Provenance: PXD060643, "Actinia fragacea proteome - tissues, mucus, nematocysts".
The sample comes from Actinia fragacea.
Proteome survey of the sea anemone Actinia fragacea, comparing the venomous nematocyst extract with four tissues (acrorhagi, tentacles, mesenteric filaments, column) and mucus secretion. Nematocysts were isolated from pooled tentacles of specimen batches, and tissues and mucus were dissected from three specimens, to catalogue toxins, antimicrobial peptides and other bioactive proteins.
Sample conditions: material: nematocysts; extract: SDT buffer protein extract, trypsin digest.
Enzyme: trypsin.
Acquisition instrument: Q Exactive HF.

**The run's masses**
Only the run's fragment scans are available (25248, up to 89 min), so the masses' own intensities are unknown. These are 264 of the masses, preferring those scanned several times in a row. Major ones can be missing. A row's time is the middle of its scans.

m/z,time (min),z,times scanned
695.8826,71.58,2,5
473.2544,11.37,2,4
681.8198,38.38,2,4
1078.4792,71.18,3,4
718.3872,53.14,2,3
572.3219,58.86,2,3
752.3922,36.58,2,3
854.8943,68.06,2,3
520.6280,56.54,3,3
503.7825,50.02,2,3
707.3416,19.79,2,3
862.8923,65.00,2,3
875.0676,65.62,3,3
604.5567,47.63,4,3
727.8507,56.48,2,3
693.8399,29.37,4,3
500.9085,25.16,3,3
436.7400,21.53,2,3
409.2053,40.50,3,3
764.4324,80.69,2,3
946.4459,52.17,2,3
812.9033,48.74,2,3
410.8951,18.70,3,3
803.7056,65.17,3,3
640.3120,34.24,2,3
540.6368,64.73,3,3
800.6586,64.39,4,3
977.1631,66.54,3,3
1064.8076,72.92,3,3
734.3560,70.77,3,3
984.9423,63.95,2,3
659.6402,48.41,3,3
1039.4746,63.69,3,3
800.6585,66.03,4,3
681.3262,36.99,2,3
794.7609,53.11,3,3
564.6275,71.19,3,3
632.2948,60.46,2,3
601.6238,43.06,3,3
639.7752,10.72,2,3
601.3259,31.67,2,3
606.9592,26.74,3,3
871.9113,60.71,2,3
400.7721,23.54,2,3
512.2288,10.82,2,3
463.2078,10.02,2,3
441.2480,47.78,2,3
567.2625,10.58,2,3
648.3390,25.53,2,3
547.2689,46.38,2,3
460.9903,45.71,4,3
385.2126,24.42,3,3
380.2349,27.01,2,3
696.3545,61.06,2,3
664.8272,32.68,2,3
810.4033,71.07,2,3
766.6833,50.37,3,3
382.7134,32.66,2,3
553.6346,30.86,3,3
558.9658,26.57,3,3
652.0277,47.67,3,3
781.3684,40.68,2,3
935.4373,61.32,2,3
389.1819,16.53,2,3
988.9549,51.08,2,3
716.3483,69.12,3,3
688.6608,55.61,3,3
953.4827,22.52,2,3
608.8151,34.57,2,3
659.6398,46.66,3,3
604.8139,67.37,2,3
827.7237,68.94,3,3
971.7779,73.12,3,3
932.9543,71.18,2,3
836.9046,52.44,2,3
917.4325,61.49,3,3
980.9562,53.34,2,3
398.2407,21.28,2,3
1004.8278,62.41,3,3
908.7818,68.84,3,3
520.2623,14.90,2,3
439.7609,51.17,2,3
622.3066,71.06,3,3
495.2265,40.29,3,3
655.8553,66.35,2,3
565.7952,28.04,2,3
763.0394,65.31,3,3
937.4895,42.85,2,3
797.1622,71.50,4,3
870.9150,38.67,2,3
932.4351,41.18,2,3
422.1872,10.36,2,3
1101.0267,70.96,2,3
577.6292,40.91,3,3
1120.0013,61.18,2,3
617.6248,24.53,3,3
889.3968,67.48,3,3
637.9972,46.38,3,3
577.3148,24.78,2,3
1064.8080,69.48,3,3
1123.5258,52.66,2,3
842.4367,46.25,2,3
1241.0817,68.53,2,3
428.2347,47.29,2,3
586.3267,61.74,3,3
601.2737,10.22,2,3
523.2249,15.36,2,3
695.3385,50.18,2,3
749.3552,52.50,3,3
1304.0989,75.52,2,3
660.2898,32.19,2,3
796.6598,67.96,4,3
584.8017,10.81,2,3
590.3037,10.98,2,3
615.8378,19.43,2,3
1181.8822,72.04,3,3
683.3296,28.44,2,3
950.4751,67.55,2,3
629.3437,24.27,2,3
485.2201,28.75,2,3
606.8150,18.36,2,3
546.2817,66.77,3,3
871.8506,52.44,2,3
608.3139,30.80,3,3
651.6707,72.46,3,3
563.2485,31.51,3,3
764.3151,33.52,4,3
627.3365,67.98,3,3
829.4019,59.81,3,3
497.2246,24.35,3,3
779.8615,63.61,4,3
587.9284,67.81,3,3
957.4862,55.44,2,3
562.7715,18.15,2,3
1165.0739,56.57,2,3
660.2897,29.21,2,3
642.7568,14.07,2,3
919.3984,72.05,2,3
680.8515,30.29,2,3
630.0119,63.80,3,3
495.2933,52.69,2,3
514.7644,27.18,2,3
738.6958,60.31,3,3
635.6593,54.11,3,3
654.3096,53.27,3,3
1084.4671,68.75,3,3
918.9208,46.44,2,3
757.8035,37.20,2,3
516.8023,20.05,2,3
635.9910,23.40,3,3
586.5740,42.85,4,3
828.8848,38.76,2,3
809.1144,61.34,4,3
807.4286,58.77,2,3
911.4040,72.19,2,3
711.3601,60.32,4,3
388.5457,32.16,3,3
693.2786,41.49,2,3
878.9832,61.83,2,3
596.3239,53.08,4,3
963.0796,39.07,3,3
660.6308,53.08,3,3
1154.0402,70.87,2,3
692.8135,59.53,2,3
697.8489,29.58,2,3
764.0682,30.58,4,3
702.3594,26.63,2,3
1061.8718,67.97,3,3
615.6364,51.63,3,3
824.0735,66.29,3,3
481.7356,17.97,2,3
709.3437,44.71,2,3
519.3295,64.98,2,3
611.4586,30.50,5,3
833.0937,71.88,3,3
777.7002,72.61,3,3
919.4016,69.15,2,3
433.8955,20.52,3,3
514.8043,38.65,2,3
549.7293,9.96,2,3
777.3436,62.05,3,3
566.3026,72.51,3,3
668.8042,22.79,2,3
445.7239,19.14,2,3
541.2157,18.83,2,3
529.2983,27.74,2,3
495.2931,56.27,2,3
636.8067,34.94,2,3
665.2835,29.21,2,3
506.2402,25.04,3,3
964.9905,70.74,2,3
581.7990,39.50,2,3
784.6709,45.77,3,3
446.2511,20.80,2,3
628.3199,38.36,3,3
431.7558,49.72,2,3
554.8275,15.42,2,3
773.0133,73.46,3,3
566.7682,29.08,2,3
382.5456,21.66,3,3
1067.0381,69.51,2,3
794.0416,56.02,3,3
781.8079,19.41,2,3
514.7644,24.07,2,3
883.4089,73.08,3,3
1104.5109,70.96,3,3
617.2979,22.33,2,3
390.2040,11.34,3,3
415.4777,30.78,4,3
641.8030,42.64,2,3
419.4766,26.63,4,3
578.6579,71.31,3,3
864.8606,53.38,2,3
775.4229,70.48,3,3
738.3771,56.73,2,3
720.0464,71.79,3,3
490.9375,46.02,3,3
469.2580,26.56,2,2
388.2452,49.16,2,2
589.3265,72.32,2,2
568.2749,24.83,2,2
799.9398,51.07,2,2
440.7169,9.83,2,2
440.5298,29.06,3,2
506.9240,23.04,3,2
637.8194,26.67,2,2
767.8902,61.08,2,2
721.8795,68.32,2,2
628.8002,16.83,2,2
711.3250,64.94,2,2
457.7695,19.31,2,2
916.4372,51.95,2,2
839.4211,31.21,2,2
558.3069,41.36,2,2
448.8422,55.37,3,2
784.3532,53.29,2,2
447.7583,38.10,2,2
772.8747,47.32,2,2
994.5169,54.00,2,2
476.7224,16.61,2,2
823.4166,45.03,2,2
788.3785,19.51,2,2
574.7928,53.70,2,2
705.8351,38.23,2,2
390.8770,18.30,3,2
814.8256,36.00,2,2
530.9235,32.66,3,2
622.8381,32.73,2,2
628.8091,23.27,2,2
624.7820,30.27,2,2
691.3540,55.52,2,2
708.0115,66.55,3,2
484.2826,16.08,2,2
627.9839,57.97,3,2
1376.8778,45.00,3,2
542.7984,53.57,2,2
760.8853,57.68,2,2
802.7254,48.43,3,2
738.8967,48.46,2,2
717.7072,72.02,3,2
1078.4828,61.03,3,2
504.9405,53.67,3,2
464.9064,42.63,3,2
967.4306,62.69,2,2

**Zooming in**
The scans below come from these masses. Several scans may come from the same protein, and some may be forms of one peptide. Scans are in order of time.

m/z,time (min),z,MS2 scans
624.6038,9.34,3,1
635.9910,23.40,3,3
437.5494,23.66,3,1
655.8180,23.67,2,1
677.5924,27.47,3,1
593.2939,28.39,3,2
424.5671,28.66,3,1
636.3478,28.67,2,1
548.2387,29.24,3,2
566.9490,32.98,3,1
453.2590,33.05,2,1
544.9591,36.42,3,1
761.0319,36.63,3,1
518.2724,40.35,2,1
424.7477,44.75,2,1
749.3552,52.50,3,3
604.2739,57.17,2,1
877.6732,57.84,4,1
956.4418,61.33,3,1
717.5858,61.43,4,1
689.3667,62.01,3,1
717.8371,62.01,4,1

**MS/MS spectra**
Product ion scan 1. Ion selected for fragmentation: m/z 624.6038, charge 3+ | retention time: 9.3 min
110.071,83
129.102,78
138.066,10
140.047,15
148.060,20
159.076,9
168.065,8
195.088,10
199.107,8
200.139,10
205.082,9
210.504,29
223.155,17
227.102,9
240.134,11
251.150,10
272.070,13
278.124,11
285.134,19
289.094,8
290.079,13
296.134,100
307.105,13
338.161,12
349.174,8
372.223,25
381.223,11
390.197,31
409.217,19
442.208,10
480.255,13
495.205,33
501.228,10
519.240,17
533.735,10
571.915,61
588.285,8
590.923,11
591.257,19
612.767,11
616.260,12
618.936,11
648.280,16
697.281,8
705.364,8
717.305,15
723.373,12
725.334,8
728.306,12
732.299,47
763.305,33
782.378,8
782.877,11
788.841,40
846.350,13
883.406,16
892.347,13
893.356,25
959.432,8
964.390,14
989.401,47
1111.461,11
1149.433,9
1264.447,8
Annotated peaks: nothing assigned
Best candidate: not identified

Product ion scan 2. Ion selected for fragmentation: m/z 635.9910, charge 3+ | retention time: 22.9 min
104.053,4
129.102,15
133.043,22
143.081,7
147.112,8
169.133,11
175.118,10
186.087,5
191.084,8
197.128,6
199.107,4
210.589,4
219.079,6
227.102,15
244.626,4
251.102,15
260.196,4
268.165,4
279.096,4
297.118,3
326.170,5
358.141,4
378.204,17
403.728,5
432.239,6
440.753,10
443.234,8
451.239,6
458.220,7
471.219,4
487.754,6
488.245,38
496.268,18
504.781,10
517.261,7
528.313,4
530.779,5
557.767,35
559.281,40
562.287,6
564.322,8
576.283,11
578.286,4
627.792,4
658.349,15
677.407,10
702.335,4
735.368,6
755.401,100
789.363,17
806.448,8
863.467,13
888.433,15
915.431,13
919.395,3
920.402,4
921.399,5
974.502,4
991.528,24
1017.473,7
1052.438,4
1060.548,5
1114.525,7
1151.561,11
Annotated peaks:
175.118  y1 +R
488.245  y4 +PSE
244.626  y4²⁺
559.281  y5 +A
658.349  y6 +V
755.401  y7 +P
378.204  y7²⁺
915.431  y8 +C[+57.0215]
458.220  y8²⁺
451.239  b4
564.322  b5 +L
677.407  b6 +L
806.448  b7 +E
403.728  b7²⁺
863.467  b8 +G
432.239  b8²⁺
991.528  b9 +Q
496.268  b9²⁺
1151.561  b10 +C[+57.0215]
576.283  b10²⁺
471.219  y4-NH3
974.502  b9-NH3
487.754  b9-NH3²⁺
169.133  int PV-CO
186.087  int GQ
197.128  int PV
268.165  int PVA
133.043  imm. C(cam)
Best candidate: KGQHLLEGQC[+57.0215]PVAPSER
Probability correct: 99%

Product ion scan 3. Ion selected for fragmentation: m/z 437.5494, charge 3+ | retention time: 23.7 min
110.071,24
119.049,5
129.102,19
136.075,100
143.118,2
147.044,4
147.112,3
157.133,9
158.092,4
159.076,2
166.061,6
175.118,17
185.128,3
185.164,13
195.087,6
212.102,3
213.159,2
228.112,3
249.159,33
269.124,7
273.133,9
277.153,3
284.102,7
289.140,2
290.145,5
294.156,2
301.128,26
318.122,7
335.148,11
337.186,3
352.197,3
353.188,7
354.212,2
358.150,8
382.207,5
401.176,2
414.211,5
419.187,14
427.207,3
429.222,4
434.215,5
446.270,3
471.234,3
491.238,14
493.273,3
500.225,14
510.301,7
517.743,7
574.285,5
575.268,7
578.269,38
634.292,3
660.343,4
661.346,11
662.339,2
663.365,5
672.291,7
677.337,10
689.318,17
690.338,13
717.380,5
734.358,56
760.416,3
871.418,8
Annotated peaks:
175.118  y1 +R
335.148  y2 +C[+57.0215]
434.215  y3 +V
491.238  y4 +G
578.269  y5 +S
677.337  y6 +V
734.358  y7 +G
871.418  y8 +H
517.743  y9²⁺ +Y
574.285  y10²⁺ +I
277.153  b2 +YI
289.140  b4²⁺ +YH
634.292  b5 +G
158.092  y1-NH3
318.122  y2-NH3
427.207  y8-H2O²⁺
249.159  a2
195.087  int HG
273.133  int YH-CO
294.156  int HGV
301.128  int YH
358.150  int YHG
414.211  int IYH
471.234  int IYHG
110.071  imm. H
136.075  imm. Y
Best candidate: YIYHGVSGVC[+57.0215]R
Probability correct: 99%

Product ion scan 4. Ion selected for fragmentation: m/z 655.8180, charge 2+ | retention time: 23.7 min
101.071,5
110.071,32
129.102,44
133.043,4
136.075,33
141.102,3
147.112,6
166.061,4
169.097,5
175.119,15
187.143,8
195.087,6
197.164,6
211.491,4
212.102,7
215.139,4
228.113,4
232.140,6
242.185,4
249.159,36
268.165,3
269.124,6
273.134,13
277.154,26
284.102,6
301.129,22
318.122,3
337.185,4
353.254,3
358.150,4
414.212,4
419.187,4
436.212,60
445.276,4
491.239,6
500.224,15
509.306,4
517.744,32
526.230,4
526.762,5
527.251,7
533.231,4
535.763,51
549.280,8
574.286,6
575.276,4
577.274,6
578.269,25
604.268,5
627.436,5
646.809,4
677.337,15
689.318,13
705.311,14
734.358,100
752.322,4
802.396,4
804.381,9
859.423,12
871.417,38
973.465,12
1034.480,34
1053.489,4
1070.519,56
The same neutral mass as scan 3, in a different charge state and at about the same time. Shared peaks include scan 3's y1, y4, y5, y6, y7, y8, y9²⁺ and y10²⁺.
Annotated peaks:
175.119  y1 +R
491.239  y4 +GVC[+57.0215]
578.269  y5 +S
677.337  y6 +V
734.358  y7 +G
871.417  y8 +H
436.212  y8²⁺
1034.480  y9 +Y
517.744  y9²⁺
574.286  y10²⁺ +I
277.154  b2 +YI
577.274  b4 +YH
318.122  y2-NH3
249.159  a2
549.280  a4
646.809  precursor-H2O²⁺
195.087  int HG
273.134  int YH-CO
301.129  int YH
358.150  int YHG
414.212  int IYH
110.071  imm. H
133.043  imm. C(cam)
136.075  imm. Y
Best candidate: YIYHGVSGVC[+57.0215]R
Probability correct: 99%

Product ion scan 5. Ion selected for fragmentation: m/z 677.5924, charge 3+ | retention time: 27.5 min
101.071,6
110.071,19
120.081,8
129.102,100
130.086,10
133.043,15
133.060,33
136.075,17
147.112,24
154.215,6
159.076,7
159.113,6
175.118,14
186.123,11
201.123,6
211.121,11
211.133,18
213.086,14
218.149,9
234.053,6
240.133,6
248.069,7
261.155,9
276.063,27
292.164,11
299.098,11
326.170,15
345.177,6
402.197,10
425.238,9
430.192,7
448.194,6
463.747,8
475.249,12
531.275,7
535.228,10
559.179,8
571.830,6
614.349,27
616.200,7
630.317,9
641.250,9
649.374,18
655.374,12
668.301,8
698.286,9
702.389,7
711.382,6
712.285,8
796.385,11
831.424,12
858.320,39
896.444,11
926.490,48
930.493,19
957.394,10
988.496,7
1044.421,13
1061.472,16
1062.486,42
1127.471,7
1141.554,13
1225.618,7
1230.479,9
Annotated peaks:
147.112  y1 +K
261.155  y2 +N
535.228  y4 +NC[+57.0215]
698.286  y5 +Y
858.320  y6 +C[+57.0215]
957.394  y7 +V
1044.421  y8 +S
1230.479  y10 +DA
276.063  b2 +DC[+57.0215]
559.179  b5 +PDA
616.200  b6 +G
129.102  y1-H2O
130.086  y1-NH3
248.069  a2
133.043  imm. C(cam)
136.075  imm. Y
Best candidate: DC[+57.0215]PDAGNADASVC[+57.0215]YNC[+57.0215]NK
Probability correct: 99%

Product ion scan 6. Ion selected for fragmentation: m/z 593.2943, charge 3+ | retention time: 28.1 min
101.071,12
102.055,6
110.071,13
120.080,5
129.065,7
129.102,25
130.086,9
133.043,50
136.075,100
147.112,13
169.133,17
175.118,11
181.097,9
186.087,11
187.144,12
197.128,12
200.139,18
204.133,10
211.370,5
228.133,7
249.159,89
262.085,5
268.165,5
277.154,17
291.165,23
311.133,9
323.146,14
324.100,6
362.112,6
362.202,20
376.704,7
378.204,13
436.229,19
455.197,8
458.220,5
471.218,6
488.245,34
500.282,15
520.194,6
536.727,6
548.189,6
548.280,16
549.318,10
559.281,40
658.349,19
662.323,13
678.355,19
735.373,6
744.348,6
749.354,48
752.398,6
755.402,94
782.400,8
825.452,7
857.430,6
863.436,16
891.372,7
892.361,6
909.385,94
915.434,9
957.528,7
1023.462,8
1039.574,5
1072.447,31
Compared with scan 2, the neutral mass is about 128.09 Da lighter. Recurring here: scan 2's y1, y4, y5, y6, y7, y7²⁺, y8 and y8²⁺. Shifted by that mass: scan 2's b4 to 323.146 (b3 here), b5 to 436.229 (b4 here), b6 to 549.318 (b5 here), b7 to 678.355 (b6 here), b8 to 735.373 (b7 here).
Annotated peaks:
175.118  y1 +R
488.245  y4 +PSE
559.281  y5 +A
658.349  y6 +V
755.402  y7 +P
378.204  y7²⁺
915.434  y8 +C[+57.0215]
458.220  y8²⁺
186.087  b2 +GQ
323.146  b3 +H
436.229  b4 +L
549.318  b5 +L
678.355  b6 +E
735.373  b7 +G
863.436  b8 +Q
1023.462  b9 +C[+57.0215]
471.218  y4-NH3
268.165  int PVA
101.071  imm. Q
102.055  imm. E
110.071  imm. H
133.043  imm. C(cam)
Best candidate: GQHLLEGQC[+57.0215]PVAPSER
Probability correct: 99%

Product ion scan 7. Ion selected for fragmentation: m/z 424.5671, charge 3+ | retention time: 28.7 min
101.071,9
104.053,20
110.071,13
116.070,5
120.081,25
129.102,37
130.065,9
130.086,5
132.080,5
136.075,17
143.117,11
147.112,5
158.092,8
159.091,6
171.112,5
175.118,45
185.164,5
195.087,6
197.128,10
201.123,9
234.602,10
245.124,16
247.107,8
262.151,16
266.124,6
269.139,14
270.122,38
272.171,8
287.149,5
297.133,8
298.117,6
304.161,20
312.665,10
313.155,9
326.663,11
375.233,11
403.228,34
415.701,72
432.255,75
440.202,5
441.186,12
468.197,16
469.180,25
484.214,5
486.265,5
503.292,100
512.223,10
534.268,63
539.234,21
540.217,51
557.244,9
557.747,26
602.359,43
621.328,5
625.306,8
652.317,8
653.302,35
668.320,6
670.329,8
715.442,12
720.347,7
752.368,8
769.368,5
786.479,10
Annotated peaks:
175.118  y1 +R
262.151  y2 +S
375.233  y3 +I
432.255  y4 +G
503.292  y5 +A
602.359  y6 +V
715.442  y7 +L
786.479  y8 +A
557.244  b5
670.329  b6 +L
158.092  y1-NH3
245.124  y2-NH3
486.265  y5-NH3
468.197  b4-H2O
469.180  b4-NH3
234.602  b4-H2O²⁺
539.234  b5-H2O
540.217  b5-NH3
270.122  b5-H2O²⁺
652.317  b6-H2O
653.302  b6-NH3
326.663  b6-H2O²⁺
752.368  b7-NH3
101.071  a1
143.117  int VA-CO
171.112  int VA
195.087  int GH
201.123  int IS
266.124  int GHA
110.071  imm. H
136.075  imm. Y
Best candidate: QYGHALVAGISR
Probability correct: 99%

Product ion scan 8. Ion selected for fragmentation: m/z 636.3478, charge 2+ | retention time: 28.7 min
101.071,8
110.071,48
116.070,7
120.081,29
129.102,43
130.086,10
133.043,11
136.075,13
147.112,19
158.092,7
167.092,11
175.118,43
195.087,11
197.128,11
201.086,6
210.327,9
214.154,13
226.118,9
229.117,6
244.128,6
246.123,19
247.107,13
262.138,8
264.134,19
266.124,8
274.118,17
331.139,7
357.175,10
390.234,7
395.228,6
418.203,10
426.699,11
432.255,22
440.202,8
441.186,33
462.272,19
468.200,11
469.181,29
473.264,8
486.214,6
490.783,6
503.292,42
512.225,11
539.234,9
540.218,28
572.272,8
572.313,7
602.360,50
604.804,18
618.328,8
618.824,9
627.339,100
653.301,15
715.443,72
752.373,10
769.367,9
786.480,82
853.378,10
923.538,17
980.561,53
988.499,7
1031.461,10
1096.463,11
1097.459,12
The same neutral mass as scan 7, at another charge and at about the same time. The peaks in common include scan 7's y1, y4, y5, y6, y7 and y8.
Annotated peaks:
175.118  y1 +R
432.255  y4 +GIS
503.292  y5 +A
602.360  y6 +V
715.443  y7 +L
786.480  y8 +A
923.538  y9 +H
462.272  y9²⁺
980.561  y10 +G
490.783  y10²⁺
572.313  y11²⁺ +Y
158.092  y1-NH3
274.118  b2-H2O
331.139  b3-H2O
468.200  b4-H2O
469.181  b4-NH3
539.234  b5-H2O
540.218  b5-NH3
653.301  b6-NH3
752.373  b7-NH3
101.071  a1
264.134  a2
627.339  precursor-H2O²⁺
167.092  int GH-CO
195.087  int GH
266.124  int GHA
110.071  imm. H
136.075  imm. Y
Best candidate: QYGHALVAGISR
Probability correct: 99%

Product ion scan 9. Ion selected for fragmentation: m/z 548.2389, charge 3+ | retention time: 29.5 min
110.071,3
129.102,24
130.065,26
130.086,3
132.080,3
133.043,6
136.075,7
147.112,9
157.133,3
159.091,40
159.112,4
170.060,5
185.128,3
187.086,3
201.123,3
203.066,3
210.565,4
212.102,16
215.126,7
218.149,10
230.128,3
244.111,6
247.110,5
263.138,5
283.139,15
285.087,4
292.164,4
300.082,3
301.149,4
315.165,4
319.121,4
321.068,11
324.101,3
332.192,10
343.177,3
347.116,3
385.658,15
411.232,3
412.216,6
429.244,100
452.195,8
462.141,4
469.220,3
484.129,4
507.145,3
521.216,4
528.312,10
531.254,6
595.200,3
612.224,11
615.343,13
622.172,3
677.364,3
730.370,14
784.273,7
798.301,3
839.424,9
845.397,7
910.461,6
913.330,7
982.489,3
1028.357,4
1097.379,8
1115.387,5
Annotated peaks:
147.112  y1 +K
218.149  y2 +A
332.192  y3 +N
429.244  y4 +P
215.126  y4²⁺
528.312  y5 +V
615.343  y6 +S
730.370  y7 +D
845.397  y8 +D
292.164  b2 +KY
452.195  b3 +C[+57.0215]
612.224  b4 +C[+57.0215]
798.301  b5 +W
913.330  b6 +D
1028.357  b7 +D
1115.387  b8 +S
129.102  y1-H2O
130.086  y1-NH3
201.123  y2-NH3
315.165  y3-NH3
411.232  y4-H2O
412.216  y4-NH3
595.200  b4-NH3
1097.379  b8-H2O
203.066  int DS
212.102  int PN
283.139  int PNA
319.121  int C[+57.0215]W-CO
321.068  int C[+57.0215]C[+57.0215]
324.101  int YC[+57.0215]
347.116  int C[+57.0215]W
462.141  int C[+57.0215]WD
484.129  int YC[+57.0215]C[+57.0215]
507.145  int C[+57.0215]C[+57.0215]W
622.172  int C[+57.0215]C[+57.0215]WD
133.043  imm. C(cam)
136.075  imm. Y
159.091  imm. W
Best candidate: KYC[+57.0215]C[+57.0215]WDDSVPNAK
Probability correct: 99%

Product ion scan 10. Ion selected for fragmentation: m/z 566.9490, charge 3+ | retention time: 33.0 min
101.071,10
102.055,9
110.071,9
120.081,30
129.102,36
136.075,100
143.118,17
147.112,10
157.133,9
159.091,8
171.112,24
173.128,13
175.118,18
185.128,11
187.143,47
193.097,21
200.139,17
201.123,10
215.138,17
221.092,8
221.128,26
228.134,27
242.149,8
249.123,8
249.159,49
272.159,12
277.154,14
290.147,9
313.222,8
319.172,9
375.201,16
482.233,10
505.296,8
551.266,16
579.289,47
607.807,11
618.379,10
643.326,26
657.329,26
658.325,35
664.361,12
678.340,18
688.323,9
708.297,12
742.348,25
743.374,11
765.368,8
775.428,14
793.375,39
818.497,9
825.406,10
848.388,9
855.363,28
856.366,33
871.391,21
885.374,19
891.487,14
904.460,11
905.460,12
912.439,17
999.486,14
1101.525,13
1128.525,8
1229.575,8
Annotated peaks:
175.118  y1 +R
319.172  y3 +SG
482.233  y4 +Y
579.289  y5 +P
290.147  y5²⁺
742.348  y6 +Y
871.391  y7 +E
999.486  y8 +K
1128.525  y9 +E
1229.575  y10 +T
793.375  y14²⁺
171.112  b2 +LG
228.134  b3 +G
143.118  a2
200.139  a3
102.055  imm. E
136.075  imm. Y
Best candidate: LGGLETEKEYPYSGR
Probability correct: 99%

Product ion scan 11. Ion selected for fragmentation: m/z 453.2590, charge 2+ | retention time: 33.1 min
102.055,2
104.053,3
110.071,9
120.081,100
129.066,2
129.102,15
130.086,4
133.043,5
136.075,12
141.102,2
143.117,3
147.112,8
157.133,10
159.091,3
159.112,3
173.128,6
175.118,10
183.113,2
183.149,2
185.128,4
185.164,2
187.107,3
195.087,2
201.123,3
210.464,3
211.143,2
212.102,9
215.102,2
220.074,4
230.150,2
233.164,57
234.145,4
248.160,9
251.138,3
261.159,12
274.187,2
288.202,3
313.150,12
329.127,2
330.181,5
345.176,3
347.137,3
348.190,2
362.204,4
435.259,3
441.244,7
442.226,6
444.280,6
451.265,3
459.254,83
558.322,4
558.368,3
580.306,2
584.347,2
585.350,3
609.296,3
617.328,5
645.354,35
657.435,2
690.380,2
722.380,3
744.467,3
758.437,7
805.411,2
Annotated peaks:
147.112  y1 +K
248.160  y2 +T
362.204  y3 +N
459.254  y4 +P
558.322  y5 +V
645.354  y6 +S
758.437  y7 +L
261.159  b2 +FL
348.190  b3 +S
129.102  y1-H2O
130.086  y1-NH3
230.150  y2-H2O
345.176  y3-NH3
441.244  y4-H2O
442.226  y4-NH3
330.181  b3-H2O
233.164  a2
159.112  int SV-CO
173.128  int LS-CO
183.113  int LS-H2O
187.107  int SV
201.123  int LS
212.102  int PN
313.150  int PNT
120.081  imm. F
Best candidate: FLSVPNTK
Probability correct: 99%

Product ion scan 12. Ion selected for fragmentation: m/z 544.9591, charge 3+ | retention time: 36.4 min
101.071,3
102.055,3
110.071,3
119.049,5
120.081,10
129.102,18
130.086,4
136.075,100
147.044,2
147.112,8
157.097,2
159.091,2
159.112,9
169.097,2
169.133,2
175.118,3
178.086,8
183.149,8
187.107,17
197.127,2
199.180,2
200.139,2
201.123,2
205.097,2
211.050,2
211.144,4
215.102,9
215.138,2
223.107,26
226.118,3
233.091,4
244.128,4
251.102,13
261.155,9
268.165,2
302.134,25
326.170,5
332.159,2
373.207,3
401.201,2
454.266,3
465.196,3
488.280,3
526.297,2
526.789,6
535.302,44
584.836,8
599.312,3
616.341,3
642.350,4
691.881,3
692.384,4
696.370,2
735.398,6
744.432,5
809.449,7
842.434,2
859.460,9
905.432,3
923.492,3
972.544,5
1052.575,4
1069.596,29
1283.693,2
Annotated peaks:
147.112  y1 +K
261.155  y2 +N
488.280  y4 +NI
616.341  y5 +Q
744.432  y6 +K
859.460  y7 +D
972.544  y8 +L
1069.596  y9 +P
535.302  y9²⁺
584.836  y10²⁺ +V
1283.693  y11 +D
642.350  y11²⁺
691.881  y12²⁺ +V
735.398  y13²⁺ +S
251.102  b2 +YS
465.196  b4 +VD
129.102  y1-H2O
130.086  y1-NH3
244.128  y2-NH3
599.312  y5-NH3
842.434  y7-NH3
1052.575  y9-NH3
526.297  y9-H2O²⁺
526.789  y9-NH3²⁺
233.091  b2-H2O
332.159  b3-H2O
223.107  a2
159.112  int SV-CO
169.097  int SV-H2O
169.133  int VP-CO
183.149  int PL-CO
187.107  int SV
197.127  int VP
211.144  int PL
215.102  int VD
302.134  int SVD
326.170  int PLD
401.201  int SVDV
454.266  int PLDK
101.071  imm. Q
136.075  imm. Y
692.384  y12²⁺ isotope
Best candidate: YSVDVPLDKQNINK
Probability correct: 99%

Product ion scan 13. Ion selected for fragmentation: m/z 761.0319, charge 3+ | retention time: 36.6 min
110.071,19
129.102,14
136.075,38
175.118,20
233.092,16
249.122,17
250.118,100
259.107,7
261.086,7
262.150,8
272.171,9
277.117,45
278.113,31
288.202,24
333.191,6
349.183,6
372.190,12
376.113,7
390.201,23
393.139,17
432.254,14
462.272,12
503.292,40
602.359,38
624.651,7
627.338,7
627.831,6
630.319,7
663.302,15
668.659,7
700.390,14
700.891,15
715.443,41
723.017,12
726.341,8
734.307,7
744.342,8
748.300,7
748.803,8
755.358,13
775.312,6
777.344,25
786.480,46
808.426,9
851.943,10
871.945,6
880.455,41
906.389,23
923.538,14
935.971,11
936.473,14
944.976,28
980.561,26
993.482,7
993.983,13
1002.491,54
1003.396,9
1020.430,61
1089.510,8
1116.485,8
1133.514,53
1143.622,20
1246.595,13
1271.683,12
Compared with scan 8, this peptide measures about 1009.39 Da heavier. Shared peaks include scan 8's y4, y5, y6, y7, y8, y9, y9²⁺ and y10.
Annotated peaks:
175.118  y1 +R
262.150  y2 +S
432.254  y4 +GI
503.292  y5 +A
602.359  y6 +V
715.443  y7 +L
786.480  y8 +A
923.538  y9 +H
462.272  y9²⁺
980.561  y10 +G
1143.622  y11 +Y
1271.683  y12 +Q
700.390  y13²⁺ +K
808.426  y15²⁺ +TD
851.943  y16²⁺ +S
880.455  y17²⁺ +G
944.976  y18²⁺ +E
630.319  y18³⁺
1002.491  y19²⁺ +D
668.659  y19³⁺
723.017  y20³⁺ +Y
278.113  b2 +NY
393.139  b3 +D
748.300  b13²⁺
627.338  y12-H2O²⁺
627.831  y12-NH3²⁺
871.945  y17-NH3²⁺
935.971  y18-H2O²⁺
993.482  y19-H2O²⁺
993.983  y19-NH3²⁺
261.086  b2-NH3
376.113  b3-NH3
775.312  b14-NH3²⁺
250.118  a2
755.358  precursor-NH3³⁺
110.071  imm. H
136.075  imm. Y
700.891  y13²⁺ isotope
748.803  b13²⁺ isotope
936.473  y18-H2O²⁺ isotope
Best candidate: NYDEGSTDKQYGHALVAGISR
Probability correct: 99%

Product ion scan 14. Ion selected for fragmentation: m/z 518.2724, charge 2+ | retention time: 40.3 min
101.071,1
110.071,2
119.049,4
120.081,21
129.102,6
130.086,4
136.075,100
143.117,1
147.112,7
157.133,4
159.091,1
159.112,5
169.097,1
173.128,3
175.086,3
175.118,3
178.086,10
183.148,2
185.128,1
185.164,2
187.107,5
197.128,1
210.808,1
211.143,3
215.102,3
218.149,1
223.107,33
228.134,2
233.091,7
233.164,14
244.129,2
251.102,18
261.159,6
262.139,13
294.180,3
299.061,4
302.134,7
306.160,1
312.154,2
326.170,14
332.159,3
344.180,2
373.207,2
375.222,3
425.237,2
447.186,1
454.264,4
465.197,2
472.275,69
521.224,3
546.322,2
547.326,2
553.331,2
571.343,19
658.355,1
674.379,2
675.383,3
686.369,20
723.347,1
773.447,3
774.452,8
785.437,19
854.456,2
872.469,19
Relative to scan 12, the neutral mass is about 597.33 Da lighter. Shared peaks include scan 12's b2, b4 and y1. Shifted by that mass: scan 12's y7 to 262.139 (y2 here), y8 to 375.222 (y3 here), y9 to 472.275 (y4 here), y11 to 686.369 (y6 here).
Annotated peaks:
147.112  y1 +K
262.139  y2 +D
375.222  y3 +L
472.275  y4 +P
571.343  y5 +V
686.369  y6 +D
785.437  y7 +V
872.469  y8 +S
251.102  b2 +YS
465.197  b4 +VD
129.102  y1-H2O
130.086  y1-NH3
244.129  y2-H2O
454.264  y4-H2O
553.331  y5-H2O
854.456  y8-H2O
233.091  b2-H2O
332.159  b3-H2O
447.186  b4-H2O
223.107  a2
159.112  int SV-CO
169.097  int SV-H2O
183.148  int PL-CO
187.107  int SV
197.128  int VP
211.143  int PL
215.102  int VD
302.134  int SVD
312.154  int DVP
326.170  int PLD
425.237  int DVPL
136.075  imm. Y
Best candidate: YSVDVPLDK
Probability correct: 99%

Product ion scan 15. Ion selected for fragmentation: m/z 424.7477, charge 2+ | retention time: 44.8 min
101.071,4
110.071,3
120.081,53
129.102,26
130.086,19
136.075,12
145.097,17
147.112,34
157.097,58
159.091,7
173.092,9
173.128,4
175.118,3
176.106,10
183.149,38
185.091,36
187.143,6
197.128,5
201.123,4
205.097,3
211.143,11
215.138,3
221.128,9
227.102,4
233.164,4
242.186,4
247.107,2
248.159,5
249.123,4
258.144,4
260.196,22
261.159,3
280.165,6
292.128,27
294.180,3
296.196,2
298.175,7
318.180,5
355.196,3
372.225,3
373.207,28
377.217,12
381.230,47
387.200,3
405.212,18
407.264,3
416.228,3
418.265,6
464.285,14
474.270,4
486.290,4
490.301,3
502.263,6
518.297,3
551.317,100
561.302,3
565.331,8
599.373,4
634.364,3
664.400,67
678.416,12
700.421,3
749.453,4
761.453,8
Annotated peaks:
147.112  y1 +K
260.196  y2 +L
407.264  y3 +F
464.285  y4 +G
551.317  y5 +S
664.400  y6 +I
761.453  y7 +P
381.230  y7²⁺
185.091  b2 +SP
298.175  b3 +I
129.102  y1-H2O
130.086  y1-NH3
242.186  y2-H2O
372.225  y7-H2O²⁺
280.165  b3-H2O
157.097  a2
416.228  precursor-NH3²⁺
173.128  int IS-CO
183.149  int PI-CO
201.123  int IS
205.097  int GF
211.143  int PI
233.164  int FL-CO
258.144  int ISG
261.159  int FL
292.128  int SGF
318.180  int GFL
355.196  int PISG
405.212  int ISGF
502.263  int PISGF
120.081  imm. F
Best candidate: SPISGFLK
Probability correct: 99%

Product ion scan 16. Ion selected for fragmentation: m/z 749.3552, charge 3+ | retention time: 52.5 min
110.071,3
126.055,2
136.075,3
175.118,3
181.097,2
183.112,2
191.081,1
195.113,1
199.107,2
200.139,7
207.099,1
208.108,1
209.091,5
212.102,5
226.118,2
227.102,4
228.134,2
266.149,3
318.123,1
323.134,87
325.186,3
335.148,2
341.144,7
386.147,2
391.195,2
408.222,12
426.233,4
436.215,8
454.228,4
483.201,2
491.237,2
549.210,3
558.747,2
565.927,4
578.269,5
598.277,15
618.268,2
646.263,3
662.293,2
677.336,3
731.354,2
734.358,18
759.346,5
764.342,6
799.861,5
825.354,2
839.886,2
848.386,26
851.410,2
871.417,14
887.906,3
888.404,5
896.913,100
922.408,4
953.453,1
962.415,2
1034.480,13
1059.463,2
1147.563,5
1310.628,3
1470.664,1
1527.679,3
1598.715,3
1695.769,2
Against scan 3, the neutral mass is about 935.42 Da heavier. Shared peaks include that scan's y1, y2, y4, y5, y6, y7 and y8.
Annotated peaks:
175.118  y1 +R
335.148  y2 +C[+57.0215]
491.237  y4 +GV
578.269  y5 +S
677.336  y6 +V
734.358  y7 +G
871.417  y8 +H
436.215  y8²⁺
1034.480  y9 +Y
1147.563  y10 +I
1310.628  y11 +Y
1470.664  y12 +C[+57.0215]
1527.679  y13 +G
764.342  y13²⁺
1598.715  y14 +A
799.861  y14²⁺
1695.769  y15 +P
848.386  y15²⁺
896.913  y16²⁺ +P
953.453  y17²⁺ +L
227.102  b2 +EP
341.144  b3 +N
454.228  b4 +L
318.123  y2-NH3
887.906  y16-H2O²⁺
888.404  y16-NH3²⁺
209.091  b2-H2O
323.134  b3-H2O
199.107  a2
426.233  a4
195.113  int PP
200.139  int NL-CO
212.102  int PN
226.118  int PAG
228.134  int NL
266.149  int PPA
325.186  int PNL
386.147  int PAGC[+57.0215]
483.201  int PPAGC[+57.0215]
549.210  int PAGC[+57.0215]Y
646.263  int PPAGC[+57.0215]Y
662.293  int PAGC[+57.0215]YI
110.071  imm. H
136.075  imm. Y
Best candidate: EPNLPPAGC[+57.0215]YIYHGVSGVC[+57.0215]R
Probability correct: 99%

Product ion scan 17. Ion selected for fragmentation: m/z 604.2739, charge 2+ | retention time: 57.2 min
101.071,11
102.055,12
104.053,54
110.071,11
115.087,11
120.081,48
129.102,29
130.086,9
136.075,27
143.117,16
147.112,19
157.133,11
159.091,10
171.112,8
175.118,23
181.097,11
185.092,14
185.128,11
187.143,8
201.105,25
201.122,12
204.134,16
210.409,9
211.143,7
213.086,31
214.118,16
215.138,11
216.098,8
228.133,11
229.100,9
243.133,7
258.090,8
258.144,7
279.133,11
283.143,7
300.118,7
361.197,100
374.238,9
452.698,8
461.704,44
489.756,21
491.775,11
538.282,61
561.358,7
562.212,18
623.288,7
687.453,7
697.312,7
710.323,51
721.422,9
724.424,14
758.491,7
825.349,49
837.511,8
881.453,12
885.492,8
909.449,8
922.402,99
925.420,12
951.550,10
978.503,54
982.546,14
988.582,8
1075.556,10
Annotated peaks:
175.118  y1 +R
361.197  y2 +W
623.288  y4 +FD
710.323  y5 +S
825.349  y6 +D
922.402  y7 +P
461.704  y7²⁺
452.698  y7-H2O²⁺
258.144  a3
300.118  int PDS
562.212  int PDSFD
120.081  imm. F
159.091  imm. W
Best candidate: GDIPDSFDWR
Probability correct: 99%

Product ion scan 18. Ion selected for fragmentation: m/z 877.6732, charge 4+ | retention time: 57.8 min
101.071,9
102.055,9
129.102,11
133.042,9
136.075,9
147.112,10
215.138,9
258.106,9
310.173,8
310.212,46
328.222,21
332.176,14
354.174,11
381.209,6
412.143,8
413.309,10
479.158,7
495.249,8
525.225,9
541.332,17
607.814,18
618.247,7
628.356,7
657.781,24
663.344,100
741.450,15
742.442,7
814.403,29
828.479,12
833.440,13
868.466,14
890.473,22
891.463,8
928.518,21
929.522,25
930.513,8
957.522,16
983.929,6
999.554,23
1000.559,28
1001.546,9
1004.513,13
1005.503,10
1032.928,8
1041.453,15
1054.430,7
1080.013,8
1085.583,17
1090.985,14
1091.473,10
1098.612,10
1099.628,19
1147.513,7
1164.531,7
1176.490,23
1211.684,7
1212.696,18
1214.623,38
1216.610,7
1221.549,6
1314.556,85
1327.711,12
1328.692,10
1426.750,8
Annotated peaks:
147.112  y1 +K
310.173  y2 +Y
381.209  y3 +A
495.249  y4 +N
663.344  y6 +PA
332.176  y6²⁺
833.440  y8 +GL
890.473  y9 +G
1004.513  y10 +N
1164.531  y11 +C[+57.0215]
1221.549  y12 +G
983.929  y18²⁺
1041.453  y19²⁺ +D
1090.985  y20²⁺ +V
1147.513  y21²⁺ +L
541.332  b5
628.356  b6 +S
741.450  b7 +L
828.479  b8 +S
957.522  b9 +E
1085.583  b10 +Q
1214.623  b11 +E
607.814  b11²⁺
1327.711  b12 +L
1080.013  b19²⁺
129.102  y1-H2O
1032.928  y19-NH3²⁺
929.522  a9
258.106  int EQ
354.174  int PANA
101.071  imm. Q
102.055  imm. E
133.042  imm. C(cam)
136.075  imm. Y
Best candidate: KGELLSLSEQELVDC[+57.0215]DKVDQGC[+57.0215]NGGLPANAYK
Probability correct: 99%

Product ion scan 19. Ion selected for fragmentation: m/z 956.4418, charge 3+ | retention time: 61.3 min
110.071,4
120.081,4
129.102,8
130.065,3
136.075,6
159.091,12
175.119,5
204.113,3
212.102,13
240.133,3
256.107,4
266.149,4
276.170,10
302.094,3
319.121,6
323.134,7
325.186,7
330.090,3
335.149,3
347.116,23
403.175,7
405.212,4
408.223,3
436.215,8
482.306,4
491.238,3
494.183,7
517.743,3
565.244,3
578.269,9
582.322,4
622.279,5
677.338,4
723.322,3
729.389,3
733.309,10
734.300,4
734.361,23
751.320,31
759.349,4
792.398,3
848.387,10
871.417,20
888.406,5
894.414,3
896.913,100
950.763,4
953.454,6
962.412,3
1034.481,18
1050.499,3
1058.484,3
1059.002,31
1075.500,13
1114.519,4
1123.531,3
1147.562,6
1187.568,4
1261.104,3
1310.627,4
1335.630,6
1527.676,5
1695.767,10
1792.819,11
Relative to scan 16, the neutral mass is about 621.26 Da heavier. Recurring here: scan 16's y8²⁺, y9, y10, y11, y13, y15, y16²⁺ and y17²⁺. Shifted by that mass: that scan's b3 to 962.412 (b7 here), b4 to 1075.500 (b8 here).
Annotated peaks:
175.119  y1 +R
335.149  y2 +C[+57.0215]
491.238  y4 +GV
578.269  y5 +S
677.338  y6 +V
734.361  y7 +G
871.417  y8 +H
436.215  y8²⁺
1034.481  y9 +Y
517.743  y9²⁺
1147.562  y10 +I
1310.627  y11 +Y
1527.676  y13 +GC[+57.0215]
1695.767  y15 +PA
1792.819  y16 +P
896.913  y16²⁺
953.454  y17²⁺ +L
1059.002  y19²⁺ +PN
1123.531  y20²⁺ +E
1187.568  y21²⁺ +K
1261.104  y22²⁺ +F
894.414  y23³⁺ +C[+57.0215]
347.116  b2 +WC[+57.0215]
494.183  b3 +F
622.279  b4 +K
751.320  b5 +E
962.412  b7 +PN
1075.500  b8 +L
888.406  y16-NH3²⁺
1050.499  y19-NH3²⁺
1114.519  y20-H2O²⁺
733.309  b5-H2O
734.300  b5-NH3
319.121  a2
723.322  a5
950.763  precursor-NH3³⁺
212.102  int PN
266.149  int PPA
276.170  int FK
325.186  int PNL
405.212  int FKE
565.244  int C[+57.0215]FKE
110.071  imm. H
120.081  imm. F
136.075  imm. Y
159.091  imm. W
Best candidate: WC[+57.0215]FKEPNLPPAGC[+57.0215]YIYHGVSGVC[+57.0215]R
Probability correct: 99%

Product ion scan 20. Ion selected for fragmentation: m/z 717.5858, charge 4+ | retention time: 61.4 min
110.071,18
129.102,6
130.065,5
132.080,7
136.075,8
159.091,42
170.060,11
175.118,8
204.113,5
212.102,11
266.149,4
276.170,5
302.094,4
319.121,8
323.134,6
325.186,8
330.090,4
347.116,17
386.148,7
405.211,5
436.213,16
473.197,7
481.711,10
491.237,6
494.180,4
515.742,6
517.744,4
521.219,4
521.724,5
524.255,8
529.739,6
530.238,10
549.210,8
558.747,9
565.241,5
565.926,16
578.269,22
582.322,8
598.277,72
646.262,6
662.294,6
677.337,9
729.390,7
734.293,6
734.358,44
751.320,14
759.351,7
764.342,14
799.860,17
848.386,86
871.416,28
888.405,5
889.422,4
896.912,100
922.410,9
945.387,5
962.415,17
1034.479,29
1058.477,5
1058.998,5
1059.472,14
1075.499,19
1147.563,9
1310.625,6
Same neutral mass as scan 19, in a different charge state and at about the same time. Recurring here: scan 19's y8, y8²⁺, y9, y9²⁺, y10, y11, y16²⁺ and y19²⁺.
Annotated peaks:
175.118  y1 +R
491.237  y4 +GVC[+57.0215]
578.269  y5 +S
677.337  y6 +V
734.358  y7 +G
871.416  y8 +H
436.213  y8²⁺
1034.479  y9 +Y
517.744  y9²⁺
1147.563  y10 +I
1310.625  y11 +Y
764.342  y13²⁺ +GC[+57.0215]
799.860  y14²⁺ +A
565.926  y15³⁺ +P
896.912  y16²⁺ +P
598.277  y16³⁺
1058.998  y19²⁺ +PNL
347.116  b2 +WC[+57.0215]
494.180  b3 +F
751.320  b5 +KE
962.415  b7 +PN
481.711  b7²⁺
1075.499  b8 +L
888.405  y16-NH3²⁺
734.293  b5-NH3
945.387  b7-NH3
473.197  b7-NH3²⁺
1058.477  b8-NH3
529.739  b8-NH3²⁺
319.121  a2
212.102  int PN
266.149  int PPA
276.170  int FK
325.186  int PNL
386.148  int PAGC[+57.0215]
405.211  int FKE
549.210  int PAGC[+57.0215]Y
565.241  int C[+57.0215]FKE
646.262  int PPAGC[+57.0215]Y
662.294  int PAGC[+57.0215]YI
110.071  imm. H
136.075  imm. Y
159.091  imm. W
Best candidate: WC[+57.0215]FKEPNLPPAGC[+57.0215]YIYHGVSGVC[+57.0215]R
Probability correct: 99%

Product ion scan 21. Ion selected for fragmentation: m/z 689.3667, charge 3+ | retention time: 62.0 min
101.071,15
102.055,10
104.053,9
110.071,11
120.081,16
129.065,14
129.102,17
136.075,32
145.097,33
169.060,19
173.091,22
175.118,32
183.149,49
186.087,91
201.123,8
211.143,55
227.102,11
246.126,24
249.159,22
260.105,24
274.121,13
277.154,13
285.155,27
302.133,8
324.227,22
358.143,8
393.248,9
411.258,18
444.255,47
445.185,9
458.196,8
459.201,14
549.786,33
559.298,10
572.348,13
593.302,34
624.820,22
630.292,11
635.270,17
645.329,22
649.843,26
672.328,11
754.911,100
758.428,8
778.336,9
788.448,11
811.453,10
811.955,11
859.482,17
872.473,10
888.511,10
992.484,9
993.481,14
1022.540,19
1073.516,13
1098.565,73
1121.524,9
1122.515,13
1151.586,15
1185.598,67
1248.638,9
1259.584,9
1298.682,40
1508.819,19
Annotated peaks:
175.118  y1 +R
444.255  y4 +PAT
572.348  y5 +K
758.428  y6 +W
872.473  y7 +N
1098.565  y9 +PE
549.786  y9²⁺
1185.598  y10 +S
593.302  y10²⁺
1298.682  y11 +I
649.843  y11²⁺
1508.819  y13 +PI
754.911  y13²⁺
811.453  y14²⁺ +L
186.087  b2 +GQ
285.155  b3 +V
445.185  b4 +C[+57.0215]
169.060  b2-NH3
145.097  int AT-CO
173.091  int AT
183.149  int LP-CO
201.123  int IS
211.143  int LP
227.102  int PE
246.126  int C[+57.0215]L-CO
260.105  int VC[+57.0215]
274.121  int C[+57.0215]L
324.227  int LPI
411.258  int PIIS
101.071  imm. Q
102.055  imm. E
811.955  y14²⁺ isotope
Best candidate: GQVC[+57.0215]LPIISPENWKPATR
Probability correct: 99%

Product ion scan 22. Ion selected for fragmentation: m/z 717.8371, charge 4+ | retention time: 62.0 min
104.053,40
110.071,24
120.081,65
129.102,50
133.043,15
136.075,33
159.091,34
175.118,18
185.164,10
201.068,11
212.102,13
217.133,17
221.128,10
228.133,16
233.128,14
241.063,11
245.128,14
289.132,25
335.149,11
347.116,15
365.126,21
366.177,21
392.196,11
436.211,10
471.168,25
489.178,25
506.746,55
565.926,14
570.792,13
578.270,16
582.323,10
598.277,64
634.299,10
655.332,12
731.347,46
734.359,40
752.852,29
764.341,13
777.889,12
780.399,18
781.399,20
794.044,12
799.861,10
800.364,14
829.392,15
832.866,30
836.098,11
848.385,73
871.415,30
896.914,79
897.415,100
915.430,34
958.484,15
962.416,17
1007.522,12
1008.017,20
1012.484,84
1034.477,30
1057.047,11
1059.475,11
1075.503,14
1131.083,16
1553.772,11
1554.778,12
Annotated peaks:
175.118  y1 +R
335.149  y2 +C[+57.0215]
578.270  y5 +SGV
734.359  y7 +GV
871.415  y8 +H
436.211  y8²⁺
1034.477  y9 +Y
764.341  y13²⁺
799.861  y14²⁺ +A
565.926  y15³⁺ +P
896.914  y16²⁺ +P
598.277  y16³⁺
347.116  b2 +WC[+57.0215]
962.416  b7
1075.503  b8 +L
110.071  imm. H
120.081  imm. F
133.043  imm. C(cam)
136.075  imm. Y
159.091  imm. W
800.364  y14²⁺ isotope
897.415  y16²⁺ isotope
Best candidate: WC[+57.0215]FKEPNLPPAGC[+57.0215]YIYHGVSGVC[+57.0215]R as its M+1 isotope
Probability correct: 99%

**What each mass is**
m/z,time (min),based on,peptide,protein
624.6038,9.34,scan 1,unknown,-
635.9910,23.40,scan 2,KGQHLLEGQC[+57.0215]PVAPSER,Trefoil factor 2-like (A0A6P8IY78)
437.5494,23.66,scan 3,YIYHGVSGVC[+57.0215]R,Trefoil factor 2-like (A0A6P8IY78)
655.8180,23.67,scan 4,YIYHGVSGVC[+57.0215]R,Trefoil factor 2-like (A0A6P8IY78)
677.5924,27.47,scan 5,DC[+57.0215]PDAGNADASVC[+57.0215]YNC[+57.0215]NK,Cellular nucleic acid-binding protein-like (A0A6P8IX35)
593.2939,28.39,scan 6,GQHLLEGQC[+57.0215]PVAPSER,Trefoil factor 2-like (A0A6P8IY78)
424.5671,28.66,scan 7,QYGHALVAGISR,60S ribosomal protein L27 (A0A6P8IGQ3)
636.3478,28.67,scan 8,QYGHALVAGISR,60S ribosomal protein L27 (A0A6P8IGQ3)
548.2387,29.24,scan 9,KYC[+57.0215]C[+57.0215]WDDSVPNAK,Trefoil factor 2-like (A0A6P8IY78)
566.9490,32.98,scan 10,LGGLETEKEYPYSGR,Cathepsin L-like (A0A6P8JGH4)
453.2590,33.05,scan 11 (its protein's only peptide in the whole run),FLSVPNTK,Sodium-dependent multivitamin transporter-like (A0A6P8IHV5) (rests on one peptide)
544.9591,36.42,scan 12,YSVDVPLDKQNINK,60S ribosomal protein L27 (A0A6P8IGQ3)
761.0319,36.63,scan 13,NYDEGSTDKQYGHALVAGISR,60S ribosomal protein L27 (A0A6P8IGQ3)
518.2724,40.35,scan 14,YSVDVPLDK,60S ribosomal protein L27 (A0A6P8IGQ3)
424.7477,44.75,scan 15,SPISGFLK,"Methylmalonyl-CoA epimerase, mitochondrial (A0A6P8J344)"
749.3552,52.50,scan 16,EPNLPPAGC[+57.0215]YIYHGVSGVC[+57.0215]R,Trefoil factor 2-like (A0A6P8IY78)
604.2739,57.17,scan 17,GDIPDSFDWR,Cathepsin L-like (A0A6P8JGH4)
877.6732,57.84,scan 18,KGELLSLSEQELVDC[+57.0215]DKVDQGC[+57.0215]NGGLPANAYK,Cathepsin L-like (A0A6P8JGH4)
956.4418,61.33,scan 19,WC[+57.0215]FKEPNLPPAGC[+57.0215]YIYHGVSGVC[+57.0215]R,Trefoil factor 2-like (A0A6P8IY78)
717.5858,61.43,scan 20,WC[+57.0215]FKEPNLPPAGC[+57.0215]YIYHGVSGVC[+57.0215]R,Trefoil factor 2-like (A0A6P8IY78)
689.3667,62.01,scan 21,GQVC[+57.0215]LPIISPENWKPATR,E2 ubiquitin-conjugating enzyme (A0A6P8I5F4)
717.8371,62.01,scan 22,WC[+57.0215]FKEPNLPPAGC[+57.0215]YIYHGVSGVC[+57.0215]R as its M+1 isotope,Trefoil factor 2-like (A0A6P8IY78)

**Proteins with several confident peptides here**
- Scans 2, 3, 4, 6, 9, 16, 19, 20 and 22: 6 peptides of Trefoil factor 2-like (LOC116305200, A0A6P8IY78, Actinia tenebrosa). These scans cover residues 74-90 and 106-142 of its 171 residues.
- Scans 7, 8, 12, 13 and 14: 4 peptides of 60S ribosomal protein L27 (LOC116301138, A0A6P8IGQ3, Actinia tenebrosa). These scans cover residues 28-48 and 85-98 of its 136 residues.
- Scans 10, 17 and 18: 3 peptides of Cathepsin L-like (LOC116308980, A0A6P8JGH4, Actinia tenebrosa). These scans cover residues 262-271, 305-336 and 341-355 of its 481 residues.